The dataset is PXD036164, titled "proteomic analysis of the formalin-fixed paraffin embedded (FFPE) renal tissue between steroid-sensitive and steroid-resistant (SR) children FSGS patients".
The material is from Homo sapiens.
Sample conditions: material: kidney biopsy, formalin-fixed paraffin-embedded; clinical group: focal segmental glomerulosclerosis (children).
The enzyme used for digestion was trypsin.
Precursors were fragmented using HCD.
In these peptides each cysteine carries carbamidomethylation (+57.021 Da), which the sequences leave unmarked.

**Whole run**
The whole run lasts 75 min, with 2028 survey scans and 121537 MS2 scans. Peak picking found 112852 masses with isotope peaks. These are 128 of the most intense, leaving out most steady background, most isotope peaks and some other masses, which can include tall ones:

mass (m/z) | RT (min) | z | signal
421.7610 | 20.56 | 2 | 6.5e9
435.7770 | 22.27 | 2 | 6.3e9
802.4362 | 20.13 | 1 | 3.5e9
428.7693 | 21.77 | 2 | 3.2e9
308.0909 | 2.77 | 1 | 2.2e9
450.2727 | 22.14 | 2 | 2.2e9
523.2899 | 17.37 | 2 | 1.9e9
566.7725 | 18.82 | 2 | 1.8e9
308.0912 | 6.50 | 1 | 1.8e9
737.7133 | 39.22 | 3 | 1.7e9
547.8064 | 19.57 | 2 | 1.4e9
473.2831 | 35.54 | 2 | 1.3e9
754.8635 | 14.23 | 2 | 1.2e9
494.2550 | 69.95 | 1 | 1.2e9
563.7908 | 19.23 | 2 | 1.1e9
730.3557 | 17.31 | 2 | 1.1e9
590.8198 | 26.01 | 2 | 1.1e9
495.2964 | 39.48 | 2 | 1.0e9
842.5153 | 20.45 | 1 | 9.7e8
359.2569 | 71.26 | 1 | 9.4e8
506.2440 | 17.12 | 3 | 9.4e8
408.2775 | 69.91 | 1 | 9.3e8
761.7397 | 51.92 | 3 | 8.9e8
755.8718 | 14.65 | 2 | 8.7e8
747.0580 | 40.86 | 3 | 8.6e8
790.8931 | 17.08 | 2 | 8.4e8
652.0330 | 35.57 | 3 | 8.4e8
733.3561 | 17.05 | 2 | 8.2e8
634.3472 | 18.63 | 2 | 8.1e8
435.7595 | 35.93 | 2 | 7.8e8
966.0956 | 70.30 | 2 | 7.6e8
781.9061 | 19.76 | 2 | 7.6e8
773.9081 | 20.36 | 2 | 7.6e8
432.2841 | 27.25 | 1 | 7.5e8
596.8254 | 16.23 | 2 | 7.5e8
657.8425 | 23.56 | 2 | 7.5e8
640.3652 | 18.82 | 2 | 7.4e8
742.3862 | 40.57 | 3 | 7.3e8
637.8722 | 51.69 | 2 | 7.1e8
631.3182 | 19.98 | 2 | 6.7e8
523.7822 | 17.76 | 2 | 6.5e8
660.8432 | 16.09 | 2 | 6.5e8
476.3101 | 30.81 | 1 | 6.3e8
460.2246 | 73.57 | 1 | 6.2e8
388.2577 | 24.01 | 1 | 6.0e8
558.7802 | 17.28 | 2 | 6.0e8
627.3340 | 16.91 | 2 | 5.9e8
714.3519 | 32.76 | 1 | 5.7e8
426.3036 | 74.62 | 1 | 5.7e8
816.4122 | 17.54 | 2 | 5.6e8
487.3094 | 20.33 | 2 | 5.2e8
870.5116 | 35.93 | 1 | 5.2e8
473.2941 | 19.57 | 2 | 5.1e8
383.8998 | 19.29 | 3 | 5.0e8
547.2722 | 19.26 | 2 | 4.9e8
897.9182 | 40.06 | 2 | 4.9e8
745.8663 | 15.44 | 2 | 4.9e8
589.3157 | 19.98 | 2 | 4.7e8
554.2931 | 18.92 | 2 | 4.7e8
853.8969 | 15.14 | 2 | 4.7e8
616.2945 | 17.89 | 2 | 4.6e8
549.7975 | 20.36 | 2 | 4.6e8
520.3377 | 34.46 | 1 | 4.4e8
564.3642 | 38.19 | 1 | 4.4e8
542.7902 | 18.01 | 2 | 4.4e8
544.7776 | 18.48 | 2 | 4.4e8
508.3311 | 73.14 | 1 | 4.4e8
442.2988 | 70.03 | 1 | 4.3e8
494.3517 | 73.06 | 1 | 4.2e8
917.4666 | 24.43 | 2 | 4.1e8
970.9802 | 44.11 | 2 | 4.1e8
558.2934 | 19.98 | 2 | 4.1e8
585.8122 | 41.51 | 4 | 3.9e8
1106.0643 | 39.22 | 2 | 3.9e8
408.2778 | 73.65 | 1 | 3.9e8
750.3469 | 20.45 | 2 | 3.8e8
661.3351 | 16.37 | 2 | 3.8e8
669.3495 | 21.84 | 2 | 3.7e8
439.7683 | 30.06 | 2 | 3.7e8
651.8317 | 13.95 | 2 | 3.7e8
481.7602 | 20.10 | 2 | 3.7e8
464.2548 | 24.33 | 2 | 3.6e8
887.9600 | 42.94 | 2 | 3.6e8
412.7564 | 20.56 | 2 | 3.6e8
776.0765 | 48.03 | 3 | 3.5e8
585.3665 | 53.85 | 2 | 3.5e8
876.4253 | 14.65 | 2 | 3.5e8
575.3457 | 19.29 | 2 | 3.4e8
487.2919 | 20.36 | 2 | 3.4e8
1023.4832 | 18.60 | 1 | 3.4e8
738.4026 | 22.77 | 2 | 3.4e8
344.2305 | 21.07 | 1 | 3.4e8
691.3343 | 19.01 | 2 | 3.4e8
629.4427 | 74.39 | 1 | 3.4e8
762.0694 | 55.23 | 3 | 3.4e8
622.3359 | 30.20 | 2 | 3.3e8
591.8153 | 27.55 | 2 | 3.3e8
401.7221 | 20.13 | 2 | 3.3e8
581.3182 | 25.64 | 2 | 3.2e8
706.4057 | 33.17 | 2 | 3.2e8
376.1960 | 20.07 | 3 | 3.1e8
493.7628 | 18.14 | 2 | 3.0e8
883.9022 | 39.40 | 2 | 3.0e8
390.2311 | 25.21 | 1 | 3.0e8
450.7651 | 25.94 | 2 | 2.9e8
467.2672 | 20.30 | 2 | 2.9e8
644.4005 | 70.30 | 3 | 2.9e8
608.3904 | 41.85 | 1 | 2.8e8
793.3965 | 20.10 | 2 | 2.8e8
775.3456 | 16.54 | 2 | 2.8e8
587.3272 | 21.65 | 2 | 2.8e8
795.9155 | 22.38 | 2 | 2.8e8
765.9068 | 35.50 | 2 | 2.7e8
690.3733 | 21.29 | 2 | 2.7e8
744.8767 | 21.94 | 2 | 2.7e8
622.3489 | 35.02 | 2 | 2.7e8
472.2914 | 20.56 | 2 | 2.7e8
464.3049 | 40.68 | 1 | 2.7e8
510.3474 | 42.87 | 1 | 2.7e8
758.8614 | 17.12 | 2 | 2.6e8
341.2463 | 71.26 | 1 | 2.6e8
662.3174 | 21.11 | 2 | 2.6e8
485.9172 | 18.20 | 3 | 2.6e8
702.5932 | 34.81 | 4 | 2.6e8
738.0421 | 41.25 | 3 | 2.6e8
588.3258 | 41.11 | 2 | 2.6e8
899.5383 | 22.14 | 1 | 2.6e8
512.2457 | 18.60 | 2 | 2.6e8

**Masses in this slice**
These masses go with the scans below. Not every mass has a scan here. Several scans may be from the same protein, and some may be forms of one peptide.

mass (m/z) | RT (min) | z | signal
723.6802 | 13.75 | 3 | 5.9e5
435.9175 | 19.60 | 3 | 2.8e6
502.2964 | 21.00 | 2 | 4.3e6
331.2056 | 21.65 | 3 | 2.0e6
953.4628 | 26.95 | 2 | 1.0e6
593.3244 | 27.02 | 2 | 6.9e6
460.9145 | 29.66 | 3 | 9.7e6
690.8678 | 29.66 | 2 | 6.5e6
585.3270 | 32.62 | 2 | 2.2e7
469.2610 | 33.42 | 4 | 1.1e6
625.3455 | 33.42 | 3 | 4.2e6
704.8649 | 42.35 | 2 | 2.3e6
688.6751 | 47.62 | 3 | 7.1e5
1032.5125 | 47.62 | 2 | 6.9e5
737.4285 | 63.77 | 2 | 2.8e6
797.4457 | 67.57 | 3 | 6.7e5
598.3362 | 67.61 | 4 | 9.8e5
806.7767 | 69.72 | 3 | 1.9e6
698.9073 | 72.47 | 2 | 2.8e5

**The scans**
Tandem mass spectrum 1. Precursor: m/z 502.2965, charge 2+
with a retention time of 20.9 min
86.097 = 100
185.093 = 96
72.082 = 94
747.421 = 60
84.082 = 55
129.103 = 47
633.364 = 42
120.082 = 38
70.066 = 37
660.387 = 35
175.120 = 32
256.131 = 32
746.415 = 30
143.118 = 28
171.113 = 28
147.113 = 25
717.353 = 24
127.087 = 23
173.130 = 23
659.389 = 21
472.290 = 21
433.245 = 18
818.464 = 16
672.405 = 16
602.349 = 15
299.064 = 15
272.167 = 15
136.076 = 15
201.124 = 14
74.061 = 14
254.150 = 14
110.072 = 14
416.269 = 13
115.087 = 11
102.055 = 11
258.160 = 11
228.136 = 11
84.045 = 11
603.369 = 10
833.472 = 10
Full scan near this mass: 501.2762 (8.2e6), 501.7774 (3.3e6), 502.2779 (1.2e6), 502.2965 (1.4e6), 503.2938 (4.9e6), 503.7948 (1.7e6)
Assigned peaks: -
Shortlist: unidentified

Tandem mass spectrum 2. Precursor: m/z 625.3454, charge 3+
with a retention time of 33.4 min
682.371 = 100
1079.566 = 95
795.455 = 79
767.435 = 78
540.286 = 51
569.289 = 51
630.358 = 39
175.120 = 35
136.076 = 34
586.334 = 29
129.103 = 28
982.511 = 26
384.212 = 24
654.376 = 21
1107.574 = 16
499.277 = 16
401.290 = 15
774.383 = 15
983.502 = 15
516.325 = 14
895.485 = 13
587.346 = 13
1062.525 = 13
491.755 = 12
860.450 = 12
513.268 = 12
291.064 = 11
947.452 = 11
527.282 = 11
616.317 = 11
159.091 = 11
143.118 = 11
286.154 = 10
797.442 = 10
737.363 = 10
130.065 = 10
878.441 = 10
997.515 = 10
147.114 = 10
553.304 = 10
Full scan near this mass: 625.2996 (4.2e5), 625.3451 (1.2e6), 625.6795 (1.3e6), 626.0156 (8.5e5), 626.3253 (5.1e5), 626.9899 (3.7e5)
Assigned peaks:
- y1 +R, 175.120
- y3 +II, 401.290
- y5 +ND, 630.358
- y6(2+) +H, 384.212
- y7 +Q, 895.485
- y8 +S, 982.511
- y8(2+), 491.755
- y9 +P, 1079.566
- y9(2+), 540.286
- b2 +RE, 286.154
- b4 +PW, 569.289
- b5 +L, 682.371
- b6 +L, 795.455
- b12(2+), 737.363
- y7-NH3, 878.441
- y9-NH3, 1062.525
- a5, 654.376
- W immonium, 159.091
Shortlist: {"REPWLLPSQHNDIIR": "almost certain"}

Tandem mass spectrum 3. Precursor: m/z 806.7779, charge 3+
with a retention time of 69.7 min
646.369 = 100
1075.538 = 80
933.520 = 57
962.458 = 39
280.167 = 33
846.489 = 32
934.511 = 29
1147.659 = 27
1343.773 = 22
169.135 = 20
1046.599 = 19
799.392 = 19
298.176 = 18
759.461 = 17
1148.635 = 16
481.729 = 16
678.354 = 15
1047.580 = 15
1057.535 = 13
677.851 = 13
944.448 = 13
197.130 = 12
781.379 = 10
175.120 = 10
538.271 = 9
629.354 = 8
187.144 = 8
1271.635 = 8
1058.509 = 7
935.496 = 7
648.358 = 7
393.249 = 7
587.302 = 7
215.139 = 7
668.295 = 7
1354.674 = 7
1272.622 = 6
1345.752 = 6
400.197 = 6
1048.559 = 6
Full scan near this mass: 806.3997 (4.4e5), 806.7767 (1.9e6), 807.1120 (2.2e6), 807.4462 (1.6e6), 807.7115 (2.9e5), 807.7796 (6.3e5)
Assigned peaks:
- y1 +R, 175.120
- y5, 646.369
- y6 +I, 759.461
- y7 +S, 846.489
- y8 +S, 933.520
- y9 +L, 1046.599
- y10 +T, 1147.659
- y12 +PV, 1343.773
- b7, 799.392
- b7(2+), 400.197
- b8 +Y, 962.458
- b8(2+), 481.729
- b9 +L, 1075.538
- b9(2+), 538.271
- b17(2+), 935.496
- b6-H2O, 668.295
- b7-H2O, 781.379
- b8-H2O, 944.448
- b9-H2O, 1057.535
- b9-NH3, 1058.509
- b12-H2O, 1354.674
- b12-H2O(2+), 677.851
- b12-NH3(2+), 678.354
- int(PV-CO), 169.135
- int(TL-CO), 187.144
- int(PV), 197.130
- int(TL), 215.139
- int(PVT-H2O), 280.167
- int(PVT), 298.176
Shortlist: {"[+27.9949]-HHGPQTLYLPVTLSSIPVFQR": "more likely than not"}

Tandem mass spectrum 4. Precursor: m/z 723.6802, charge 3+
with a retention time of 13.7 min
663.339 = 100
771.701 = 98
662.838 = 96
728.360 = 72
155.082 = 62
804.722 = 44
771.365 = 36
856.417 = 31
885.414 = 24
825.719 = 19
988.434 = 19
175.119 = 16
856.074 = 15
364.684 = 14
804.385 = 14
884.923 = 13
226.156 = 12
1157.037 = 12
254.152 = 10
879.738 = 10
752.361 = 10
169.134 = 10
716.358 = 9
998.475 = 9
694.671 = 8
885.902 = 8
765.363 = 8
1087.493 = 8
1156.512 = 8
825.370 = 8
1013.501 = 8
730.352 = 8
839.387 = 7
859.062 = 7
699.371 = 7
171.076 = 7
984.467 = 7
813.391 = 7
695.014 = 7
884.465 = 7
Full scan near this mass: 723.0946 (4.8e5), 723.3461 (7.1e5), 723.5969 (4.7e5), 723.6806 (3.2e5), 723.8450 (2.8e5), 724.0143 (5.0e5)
Assigned peaks:
- y1 +R, 175.119
- y6, 728.360
- y6(2+), 364.684
- y7 +Q, 856.417
- y9 +GA, 984.467
- b7, 716.358
- b10 +PAE, 1013.501
- y7-NH3, 839.387
- b17-H2O(2+), 825.370
Shortlist: {"VSQGSK[+14.0157]DPAEGDGAQPEETPR": "less likely", "VSQGSKD[+14.0157]PAEGDGAQPEETPR": "less likely"}
The peaks do not settle the modification site.

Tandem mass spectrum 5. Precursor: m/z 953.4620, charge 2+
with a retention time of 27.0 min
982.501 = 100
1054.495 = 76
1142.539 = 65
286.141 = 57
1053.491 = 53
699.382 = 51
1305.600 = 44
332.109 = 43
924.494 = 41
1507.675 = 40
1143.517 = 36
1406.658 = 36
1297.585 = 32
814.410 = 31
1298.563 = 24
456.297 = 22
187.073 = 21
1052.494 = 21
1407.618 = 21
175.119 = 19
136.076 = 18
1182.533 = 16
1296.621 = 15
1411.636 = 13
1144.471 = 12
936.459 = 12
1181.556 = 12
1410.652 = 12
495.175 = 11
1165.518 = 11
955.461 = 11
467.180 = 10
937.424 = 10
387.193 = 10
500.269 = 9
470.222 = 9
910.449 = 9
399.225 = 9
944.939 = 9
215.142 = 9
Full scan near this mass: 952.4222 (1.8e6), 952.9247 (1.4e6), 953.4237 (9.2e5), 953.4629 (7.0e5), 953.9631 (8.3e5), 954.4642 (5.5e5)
Assigned peaks:
- y1 +R, 175.119
- y4 +PIA, 456.297
- y6 +NE, 699.382
- y7 +N[+0.9840], 814.410
- y9 +PA, 982.501
- y10 +C, 1142.539
- y11 +Y, 1305.600
- y12 +T, 1406.658
- y13 +T, 1507.675
- b2 +GE, 187.073
- b3 +V, 286.141
- b4 +I, 399.225
- b5 +T, 500.269
- prec-NH3(2+), 944.939
- int(IT), 215.142
- Y immonium, 136.076
Shortlist: {"GEVITTYCPAN[+0.9840]NEPIAR": "almost certain"}

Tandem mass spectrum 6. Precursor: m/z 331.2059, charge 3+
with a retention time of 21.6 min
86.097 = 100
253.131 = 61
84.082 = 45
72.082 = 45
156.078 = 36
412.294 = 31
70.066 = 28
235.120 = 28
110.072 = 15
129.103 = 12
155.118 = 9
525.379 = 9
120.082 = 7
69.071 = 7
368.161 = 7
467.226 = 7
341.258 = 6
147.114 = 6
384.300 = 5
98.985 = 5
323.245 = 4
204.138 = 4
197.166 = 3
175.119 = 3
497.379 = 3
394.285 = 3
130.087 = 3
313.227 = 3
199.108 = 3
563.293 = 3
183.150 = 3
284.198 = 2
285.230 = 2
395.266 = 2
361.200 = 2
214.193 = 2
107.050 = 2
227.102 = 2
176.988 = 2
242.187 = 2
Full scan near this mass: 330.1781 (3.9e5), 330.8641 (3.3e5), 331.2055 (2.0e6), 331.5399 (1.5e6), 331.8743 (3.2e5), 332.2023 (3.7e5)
Assigned peaks:
- y1 +H, 156.078
- y2 +P, 253.131
- y3 +D, 368.161
- y4 +V, 467.226
- b2 +KL, 242.187
- b3 +V, 341.258
- b4 +A, 412.294
- b5 +I, 525.379
- y2-H2O, 235.120
- b3-H2O, 323.245
- b4-H2O, 394.285
- b4-NH3, 395.266
- a2, 214.193
- a4, 384.300
- int(LVA), 284.198
- P immonium, 70.066
- V immonium, 72.082
- K-NH3 immonium, 84.082
- L/I immonium, 86.097
- H immonium, 110.072
Shortlist: {"KLVAIVDPH": "almost certain"}

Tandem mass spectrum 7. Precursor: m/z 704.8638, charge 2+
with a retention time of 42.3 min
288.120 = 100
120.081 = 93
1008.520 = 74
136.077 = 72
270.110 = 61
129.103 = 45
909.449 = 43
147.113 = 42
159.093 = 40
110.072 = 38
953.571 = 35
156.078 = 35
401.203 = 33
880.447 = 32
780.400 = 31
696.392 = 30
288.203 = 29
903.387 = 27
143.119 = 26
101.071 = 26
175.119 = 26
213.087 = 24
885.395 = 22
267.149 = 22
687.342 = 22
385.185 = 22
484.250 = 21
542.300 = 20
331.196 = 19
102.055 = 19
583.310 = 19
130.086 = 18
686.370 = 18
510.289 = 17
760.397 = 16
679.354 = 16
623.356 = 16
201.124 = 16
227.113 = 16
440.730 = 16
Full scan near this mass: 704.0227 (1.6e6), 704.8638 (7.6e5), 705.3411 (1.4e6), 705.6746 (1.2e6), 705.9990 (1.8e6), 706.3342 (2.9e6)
Assigned peaks:
- y1 +K, 147.113
- y4 +FTF, 542.300
- y5 +H, 679.354
- y6 +T, 780.400
- y7 +E, 909.449
- y8 +V, 1008.520
- b3 +[+27.9949]-TTG, 288.120
- b4 +I, 401.203
- y1-H2O, 129.103
- y1-NH3, 130.086
- b2-H2O, 213.087
- b3-H2O, 270.110
- a1, 102.055
- H immonium, 110.072
- F immonium, 120.081
Shortlist: {"[+27.9949]-TTGIVETHFTFK": "highly likely"}

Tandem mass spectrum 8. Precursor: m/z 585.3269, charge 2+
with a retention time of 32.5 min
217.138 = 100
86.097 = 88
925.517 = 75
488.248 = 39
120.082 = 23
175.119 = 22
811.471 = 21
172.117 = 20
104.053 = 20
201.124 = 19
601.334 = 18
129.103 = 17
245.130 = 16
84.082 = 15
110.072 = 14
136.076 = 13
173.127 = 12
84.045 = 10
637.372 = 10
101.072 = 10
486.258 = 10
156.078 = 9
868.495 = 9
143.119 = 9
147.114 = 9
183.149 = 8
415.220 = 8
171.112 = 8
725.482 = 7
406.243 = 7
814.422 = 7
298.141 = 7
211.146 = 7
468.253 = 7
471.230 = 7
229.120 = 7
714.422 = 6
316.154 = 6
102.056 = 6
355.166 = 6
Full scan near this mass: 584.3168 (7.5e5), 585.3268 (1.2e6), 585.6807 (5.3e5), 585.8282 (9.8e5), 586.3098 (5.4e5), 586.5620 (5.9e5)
Assigned peaks:
- y1 +R, 175.119
- y4 +PSE, 488.248
- y5 +L, 601.334
- y6 +I, 714.422
- y7 +P, 811.471
- y7(2+), 406.243
- y8 +G, 868.495
- y9 +G, 925.517
- b2 +MI, 245.130
- a2, 217.138
- int(IG-CO), 143.119
- int(IG), 171.112
- int(PI-CO), 183.149
- int(PI), 211.146
- E-H2O immonium, 84.045
- L/I immonium, 86.097
- E immonium, 102.056
- M immonium, 104.053
Shortlist: {"MIGGPILPSER": "almost certain"}

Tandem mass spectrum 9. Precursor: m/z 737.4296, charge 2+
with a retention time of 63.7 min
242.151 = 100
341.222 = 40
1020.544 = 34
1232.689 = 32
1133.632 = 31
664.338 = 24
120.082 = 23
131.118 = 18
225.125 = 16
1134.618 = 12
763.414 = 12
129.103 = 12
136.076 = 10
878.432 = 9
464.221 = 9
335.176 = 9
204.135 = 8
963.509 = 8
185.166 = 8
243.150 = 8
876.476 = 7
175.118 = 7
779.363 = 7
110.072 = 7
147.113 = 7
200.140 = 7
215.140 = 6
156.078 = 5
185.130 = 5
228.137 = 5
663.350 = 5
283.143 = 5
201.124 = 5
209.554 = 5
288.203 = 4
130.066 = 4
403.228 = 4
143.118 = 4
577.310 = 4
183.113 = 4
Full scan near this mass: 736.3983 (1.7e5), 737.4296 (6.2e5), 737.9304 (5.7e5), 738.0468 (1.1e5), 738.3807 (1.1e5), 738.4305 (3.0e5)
Assigned peaks:
- y1 +K, 147.113
- y2 +G, 204.135
- y3 +M, 335.176
- y4 +E, 464.221
- y5 +L, 577.310
- y6 +S, 664.338
- y7 +V, 763.414
- y8 +L, 876.476
- y9 +S, 963.509
- y10 +G, 1020.544
- y11 +L, 1133.632
- y12 +V, 1232.689
- b2 +IQ, 242.151
- b3 +V, 341.222
- y1-H2O, 129.103
- b2-NH3, 225.125
- int(SL-H2O), 183.113
- int(QV-CO), 200.140
- int(SL), 201.124
- int(QV), 228.137
Shortlist: {"IQVLGSLVSLEMGK": "almost certain"}

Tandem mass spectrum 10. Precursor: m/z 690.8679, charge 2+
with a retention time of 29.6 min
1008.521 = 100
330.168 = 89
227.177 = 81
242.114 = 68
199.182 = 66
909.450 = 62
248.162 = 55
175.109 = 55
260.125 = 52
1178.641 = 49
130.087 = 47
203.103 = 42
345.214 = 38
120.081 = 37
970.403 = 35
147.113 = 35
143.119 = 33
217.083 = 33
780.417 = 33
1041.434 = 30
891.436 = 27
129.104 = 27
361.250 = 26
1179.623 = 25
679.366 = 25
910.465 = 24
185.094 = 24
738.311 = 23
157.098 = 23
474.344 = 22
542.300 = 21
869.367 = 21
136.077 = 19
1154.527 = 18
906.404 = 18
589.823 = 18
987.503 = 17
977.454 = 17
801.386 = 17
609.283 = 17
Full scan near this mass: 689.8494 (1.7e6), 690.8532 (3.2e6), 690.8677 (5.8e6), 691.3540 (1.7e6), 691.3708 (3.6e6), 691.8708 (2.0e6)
Compared with scan 7, the neutral mass is about 27.99 Da lighter. Shared peaks include that scan's y1, y4, y5, y6, y7 and y8. Shifted by that mass: scan 7's b3 to 260.125.
Assigned peaks:
- y1 +K, 147.113
- y4 +FTF, 542.300
- y5 +H, 679.366
- y6 +T, 780.417
- y7 +E, 909.450
- y8 +V, 1008.521
- y10 +GI, 1178.641
- y10(2+), 589.823
- b2 +TT, 203.103
- b3 +G, 260.125
- y1-H2O, 129.104
- y1-NH3, 130.087
- y7-H2O, 891.436
- b2-H2O, 185.094
- b3-H2O, 242.114
- a2, 175.109
- int(VET), 330.168
- F immonium, 120.081
Shortlist: {"TTGIVETHFTFK": "almost certain"}

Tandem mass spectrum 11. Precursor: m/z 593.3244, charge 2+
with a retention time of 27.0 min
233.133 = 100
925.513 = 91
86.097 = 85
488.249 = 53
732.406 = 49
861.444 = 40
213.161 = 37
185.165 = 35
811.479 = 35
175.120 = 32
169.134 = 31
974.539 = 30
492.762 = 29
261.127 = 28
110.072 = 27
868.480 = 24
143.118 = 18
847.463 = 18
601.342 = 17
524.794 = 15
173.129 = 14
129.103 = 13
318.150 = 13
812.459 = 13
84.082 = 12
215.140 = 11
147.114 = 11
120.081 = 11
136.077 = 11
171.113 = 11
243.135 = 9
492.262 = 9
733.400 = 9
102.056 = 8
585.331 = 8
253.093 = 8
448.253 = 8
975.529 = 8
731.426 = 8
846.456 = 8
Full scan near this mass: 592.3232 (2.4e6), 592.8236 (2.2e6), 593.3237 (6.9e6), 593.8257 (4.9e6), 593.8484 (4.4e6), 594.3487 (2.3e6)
Compared with scan 8, the neutral mass is about 15.99 Da heavier. Shared peaks include that scan's y1, y4, y5, y7, y8 and y9. Moved by the same mass: scan 8's b2 to 261.127.
Assigned peaks:
- y1 +R, 175.120
- y4 +PSE, 488.249
- y5 +L, 601.342
- y7 +PI, 811.479
- y8 +G, 868.480
- y9 +G, 925.513
- b2 +M[+15.9949]I, 261.127
- b3 +G, 318.150
- a2, 233.133
- int(IG-CO), 143.118
- int(IG), 171.113
- L/I immonium, 86.097
- E immonium, 102.056
Shortlist: {"M[+15.9949]IGGPILPSER": "almost certain"}

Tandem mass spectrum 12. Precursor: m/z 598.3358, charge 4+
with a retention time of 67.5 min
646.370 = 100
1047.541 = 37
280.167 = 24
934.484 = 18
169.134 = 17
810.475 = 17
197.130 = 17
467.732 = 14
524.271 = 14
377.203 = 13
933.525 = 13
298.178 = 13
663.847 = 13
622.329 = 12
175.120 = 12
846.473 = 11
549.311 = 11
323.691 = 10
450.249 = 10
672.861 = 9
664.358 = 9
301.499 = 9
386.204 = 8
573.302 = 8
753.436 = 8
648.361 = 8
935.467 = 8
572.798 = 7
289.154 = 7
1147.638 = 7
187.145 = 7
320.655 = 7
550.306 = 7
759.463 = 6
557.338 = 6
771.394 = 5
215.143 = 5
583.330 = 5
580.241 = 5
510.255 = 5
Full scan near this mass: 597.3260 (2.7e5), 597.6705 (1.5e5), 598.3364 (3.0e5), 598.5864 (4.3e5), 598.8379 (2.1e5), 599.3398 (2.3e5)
Assigned peaks:
- y1 +R, 175.120
- y3 +FQ, 450.249
- y4 +V, 549.311
- y5 +P, 646.370
- y5(2+), 323.691
- y6 +I, 759.463
- y7 +S, 846.473
- y8 +S, 933.525
- y10 +TL, 1147.638
- y14(2+), 810.475
- b7, 771.394
- b7(2+), 386.204
- b8(2+) +Y, 467.732
- b9 +L, 1047.541
- b9(2+), 524.271
- b10(2+) +P, 572.798
- b11(2+) +V, 622.329
- b12(2+) +T, 672.861
- b6-H2O(2+), 320.655
- b7-H2O(2+), 377.203
- b12-H2O(2+), 663.847
- b12-NH3(2+), 664.358
- int(PV-CO), 169.134
- int(PV), 197.130
- int(PVT-H2O), 280.167
- int(PVT), 298.178
- b10(2+) isotope, 573.302
Shortlist: {"HHGPQTLYLPVTLSSIPVFQR": "almost certain"}

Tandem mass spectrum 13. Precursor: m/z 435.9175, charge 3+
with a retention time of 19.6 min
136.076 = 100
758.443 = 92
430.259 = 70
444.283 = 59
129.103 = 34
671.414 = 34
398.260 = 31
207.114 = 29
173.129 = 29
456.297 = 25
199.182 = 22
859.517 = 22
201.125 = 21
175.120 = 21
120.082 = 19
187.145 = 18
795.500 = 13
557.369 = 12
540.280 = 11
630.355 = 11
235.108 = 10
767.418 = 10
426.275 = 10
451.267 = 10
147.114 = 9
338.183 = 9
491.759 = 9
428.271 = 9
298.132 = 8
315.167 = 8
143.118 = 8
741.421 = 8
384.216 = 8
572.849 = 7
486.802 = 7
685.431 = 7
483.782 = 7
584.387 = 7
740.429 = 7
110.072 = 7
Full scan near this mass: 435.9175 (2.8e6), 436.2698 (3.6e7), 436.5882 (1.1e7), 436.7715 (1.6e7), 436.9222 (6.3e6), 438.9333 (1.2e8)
Against scan 2, this peptide measures about 568.28 Da lighter. The peaks in common include scan 2's y1, y5, y6(2+), y8(2+) and y9(2+).
Assigned peaks:
- y1 +R, 175.120
- y5, 630.355
- y6 +H, 767.418
- y6(2+), 384.216
- y8(2+) +SQ, 491.759
- y9(2+) +P, 540.280
- a2, 199.182
- H immonium, 110.072
Shortlist: {"LLPSQHNDIIR": "highly likely"}

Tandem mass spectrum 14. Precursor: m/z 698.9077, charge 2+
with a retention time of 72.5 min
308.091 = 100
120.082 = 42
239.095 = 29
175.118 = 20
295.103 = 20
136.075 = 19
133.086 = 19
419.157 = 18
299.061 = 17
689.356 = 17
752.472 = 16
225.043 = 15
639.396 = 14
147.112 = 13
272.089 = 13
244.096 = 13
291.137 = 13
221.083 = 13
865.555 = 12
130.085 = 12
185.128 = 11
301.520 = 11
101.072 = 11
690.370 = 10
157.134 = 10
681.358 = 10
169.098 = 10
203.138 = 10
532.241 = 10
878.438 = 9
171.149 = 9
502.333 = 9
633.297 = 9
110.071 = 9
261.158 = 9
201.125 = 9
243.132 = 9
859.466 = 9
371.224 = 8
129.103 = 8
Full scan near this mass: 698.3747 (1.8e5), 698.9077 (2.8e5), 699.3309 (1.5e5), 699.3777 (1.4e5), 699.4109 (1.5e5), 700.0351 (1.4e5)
Assigned peaks:
- y1 +R, 175.118
- y4 +TLL, 502.333
- y5 +H, 639.396
- y6 +L, 752.472
- y7 +L, 865.555
- b3 +[+27.9949]-EGG, 272.089
- b4 +F, 419.157
- b5 +L, 532.241
- a3, 244.096
- H immonium, 110.071
- F immonium, 120.082
Shortlist: {"[+27.9949]-EGGFLLLHTLLR": "highly likely"}

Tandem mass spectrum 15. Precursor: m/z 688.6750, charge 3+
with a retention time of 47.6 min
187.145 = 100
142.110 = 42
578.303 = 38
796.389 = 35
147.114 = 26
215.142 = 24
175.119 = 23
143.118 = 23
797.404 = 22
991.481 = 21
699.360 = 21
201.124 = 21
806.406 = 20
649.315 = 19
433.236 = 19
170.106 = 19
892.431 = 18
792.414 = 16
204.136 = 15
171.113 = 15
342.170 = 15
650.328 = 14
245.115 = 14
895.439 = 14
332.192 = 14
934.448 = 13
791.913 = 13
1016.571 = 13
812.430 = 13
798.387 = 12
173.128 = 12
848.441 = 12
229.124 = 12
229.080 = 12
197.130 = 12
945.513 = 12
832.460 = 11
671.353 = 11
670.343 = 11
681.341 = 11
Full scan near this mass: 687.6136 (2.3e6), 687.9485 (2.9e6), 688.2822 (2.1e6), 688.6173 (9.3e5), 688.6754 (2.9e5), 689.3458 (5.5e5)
Assigned peaks:
- y1 +K, 147.114
- y6, 578.303
- y8 +DI, 806.406
- y10 +GA, 934.448
- y11 +G, 991.481
- b7, 699.360
- b8 +L, 812.430
- y2-NH3, 201.124
- b7-H2O, 681.341
- a7, 671.353
Shortlist: {"LPGAICSLTCGGADIGTAMAK": "highly likely"}

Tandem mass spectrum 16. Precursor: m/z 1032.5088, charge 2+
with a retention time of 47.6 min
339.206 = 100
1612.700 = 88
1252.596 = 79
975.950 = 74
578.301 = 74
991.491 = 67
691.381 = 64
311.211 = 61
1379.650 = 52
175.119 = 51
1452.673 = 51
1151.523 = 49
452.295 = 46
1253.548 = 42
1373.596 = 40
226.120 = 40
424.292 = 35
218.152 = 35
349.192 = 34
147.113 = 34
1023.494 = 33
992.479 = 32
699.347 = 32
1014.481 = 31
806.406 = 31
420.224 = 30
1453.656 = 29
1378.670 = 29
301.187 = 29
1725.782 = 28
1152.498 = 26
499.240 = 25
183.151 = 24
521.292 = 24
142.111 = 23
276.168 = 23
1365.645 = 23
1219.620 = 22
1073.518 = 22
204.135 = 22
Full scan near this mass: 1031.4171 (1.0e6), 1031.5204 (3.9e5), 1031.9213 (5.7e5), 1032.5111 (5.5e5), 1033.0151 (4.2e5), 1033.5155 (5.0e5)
Same neutral mass as scan 15, in a different charge state and at about the same time. Recurring here: that scan's b7, y1, y6, y8 and y11.
Assigned peaks:
- y1 +K, 147.113
- y2 +A, 218.152
- y3 +M, 349.192
- y4 +A, 420.224
- y6 +GT, 578.301
- y7 +I, 691.381
- y8 +D, 806.406
- y11 +GGA, 991.491
- y12 +C, 1151.523
- y14 +LT, 1365.645
- y15 +S, 1452.673
- y16 +C, 1612.700
- y17 +I, 1725.782
- y20(2+) +PGA, 975.950
- b4, 339.206
- b5 +I, 452.295
- b7 +CS, 699.347
- b10 +LTC, 1073.518
- b14, 1373.596
- a2, 183.151
- a5, 424.292
- prec-H2O(2+), 1023.494
- int(PGA), 226.120
Shortlist: {"LPGAICSLTCGGADIGTAMAK": "almost certain"}

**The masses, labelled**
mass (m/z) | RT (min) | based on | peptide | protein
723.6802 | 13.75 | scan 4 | VSQGSK[+14.0157]DPAEGDGAQPEETPR (only a guess) | GANAB, if the peptide is right
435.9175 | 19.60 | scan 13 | LLPSQHNDIIR | GANAB
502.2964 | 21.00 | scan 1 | unknown | -
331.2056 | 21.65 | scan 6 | KLVAIVDPH | GANAB
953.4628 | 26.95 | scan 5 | GEVITTYCPAN[+0.9840]NEPIAR | ALDH7A1
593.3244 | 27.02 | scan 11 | M[+15.9949]IGGPILPSER | ALDH7A1
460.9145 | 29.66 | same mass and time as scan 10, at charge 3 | TTGIVETHFTFK | GNAI2 (or a close relative)
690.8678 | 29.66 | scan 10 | TTGIVETHFTFK | GNAI2 (or a close relative)
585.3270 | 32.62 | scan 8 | MIGGPILPSER | ALDH7A1
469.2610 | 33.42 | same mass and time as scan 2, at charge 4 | REPWLLPSQHNDIIR | GANAB
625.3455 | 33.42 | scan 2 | REPWLLPSQHNDIIR | GANAB
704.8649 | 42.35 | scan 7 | [+27.9949]-TTGIVETHFTFK | GNAI2 (or a close relative)
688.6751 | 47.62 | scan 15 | LPGAICSLTCGGADIGTAMAK | ALDH7A1
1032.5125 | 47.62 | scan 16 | LPGAICSLTCGGADIGTAMAK | ALDH7A1
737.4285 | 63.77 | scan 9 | IQVLGSLVSLEMGK | ALDH7A1
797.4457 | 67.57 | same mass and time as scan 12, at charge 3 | HHGPQTLYLPVTLSSIPVFQR | GANAB
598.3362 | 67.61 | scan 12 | HHGPQTLYLPVTLSSIPVFQR | GANAB
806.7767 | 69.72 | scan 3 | [+27.9949]-HHGPQTLYLPVTLSSIPVFQR (uncertain) | GANAB, if the peptide is right
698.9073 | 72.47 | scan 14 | [+27.9949]-EGGFLLLHTLLR | FASN

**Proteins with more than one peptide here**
- Scans 2, 6, 12 and 13: 4 peptides of Neutral alpha-glucosidase AB (GANAB, Q14697). These scans cover residues 462-470, 684-698 and 785-805 of its 944 residues. Scans 3 and 4 may belong here too.
- Scans 5, 8, 9, 11, 15 and 16: 4 peptides of Alpha-aminoadipic semialdehyde dehydrogenase (ALDH7A1, P49419). These scans cover residues 63-79, 125-138, 163-173 and 243-263 of its 539 residues.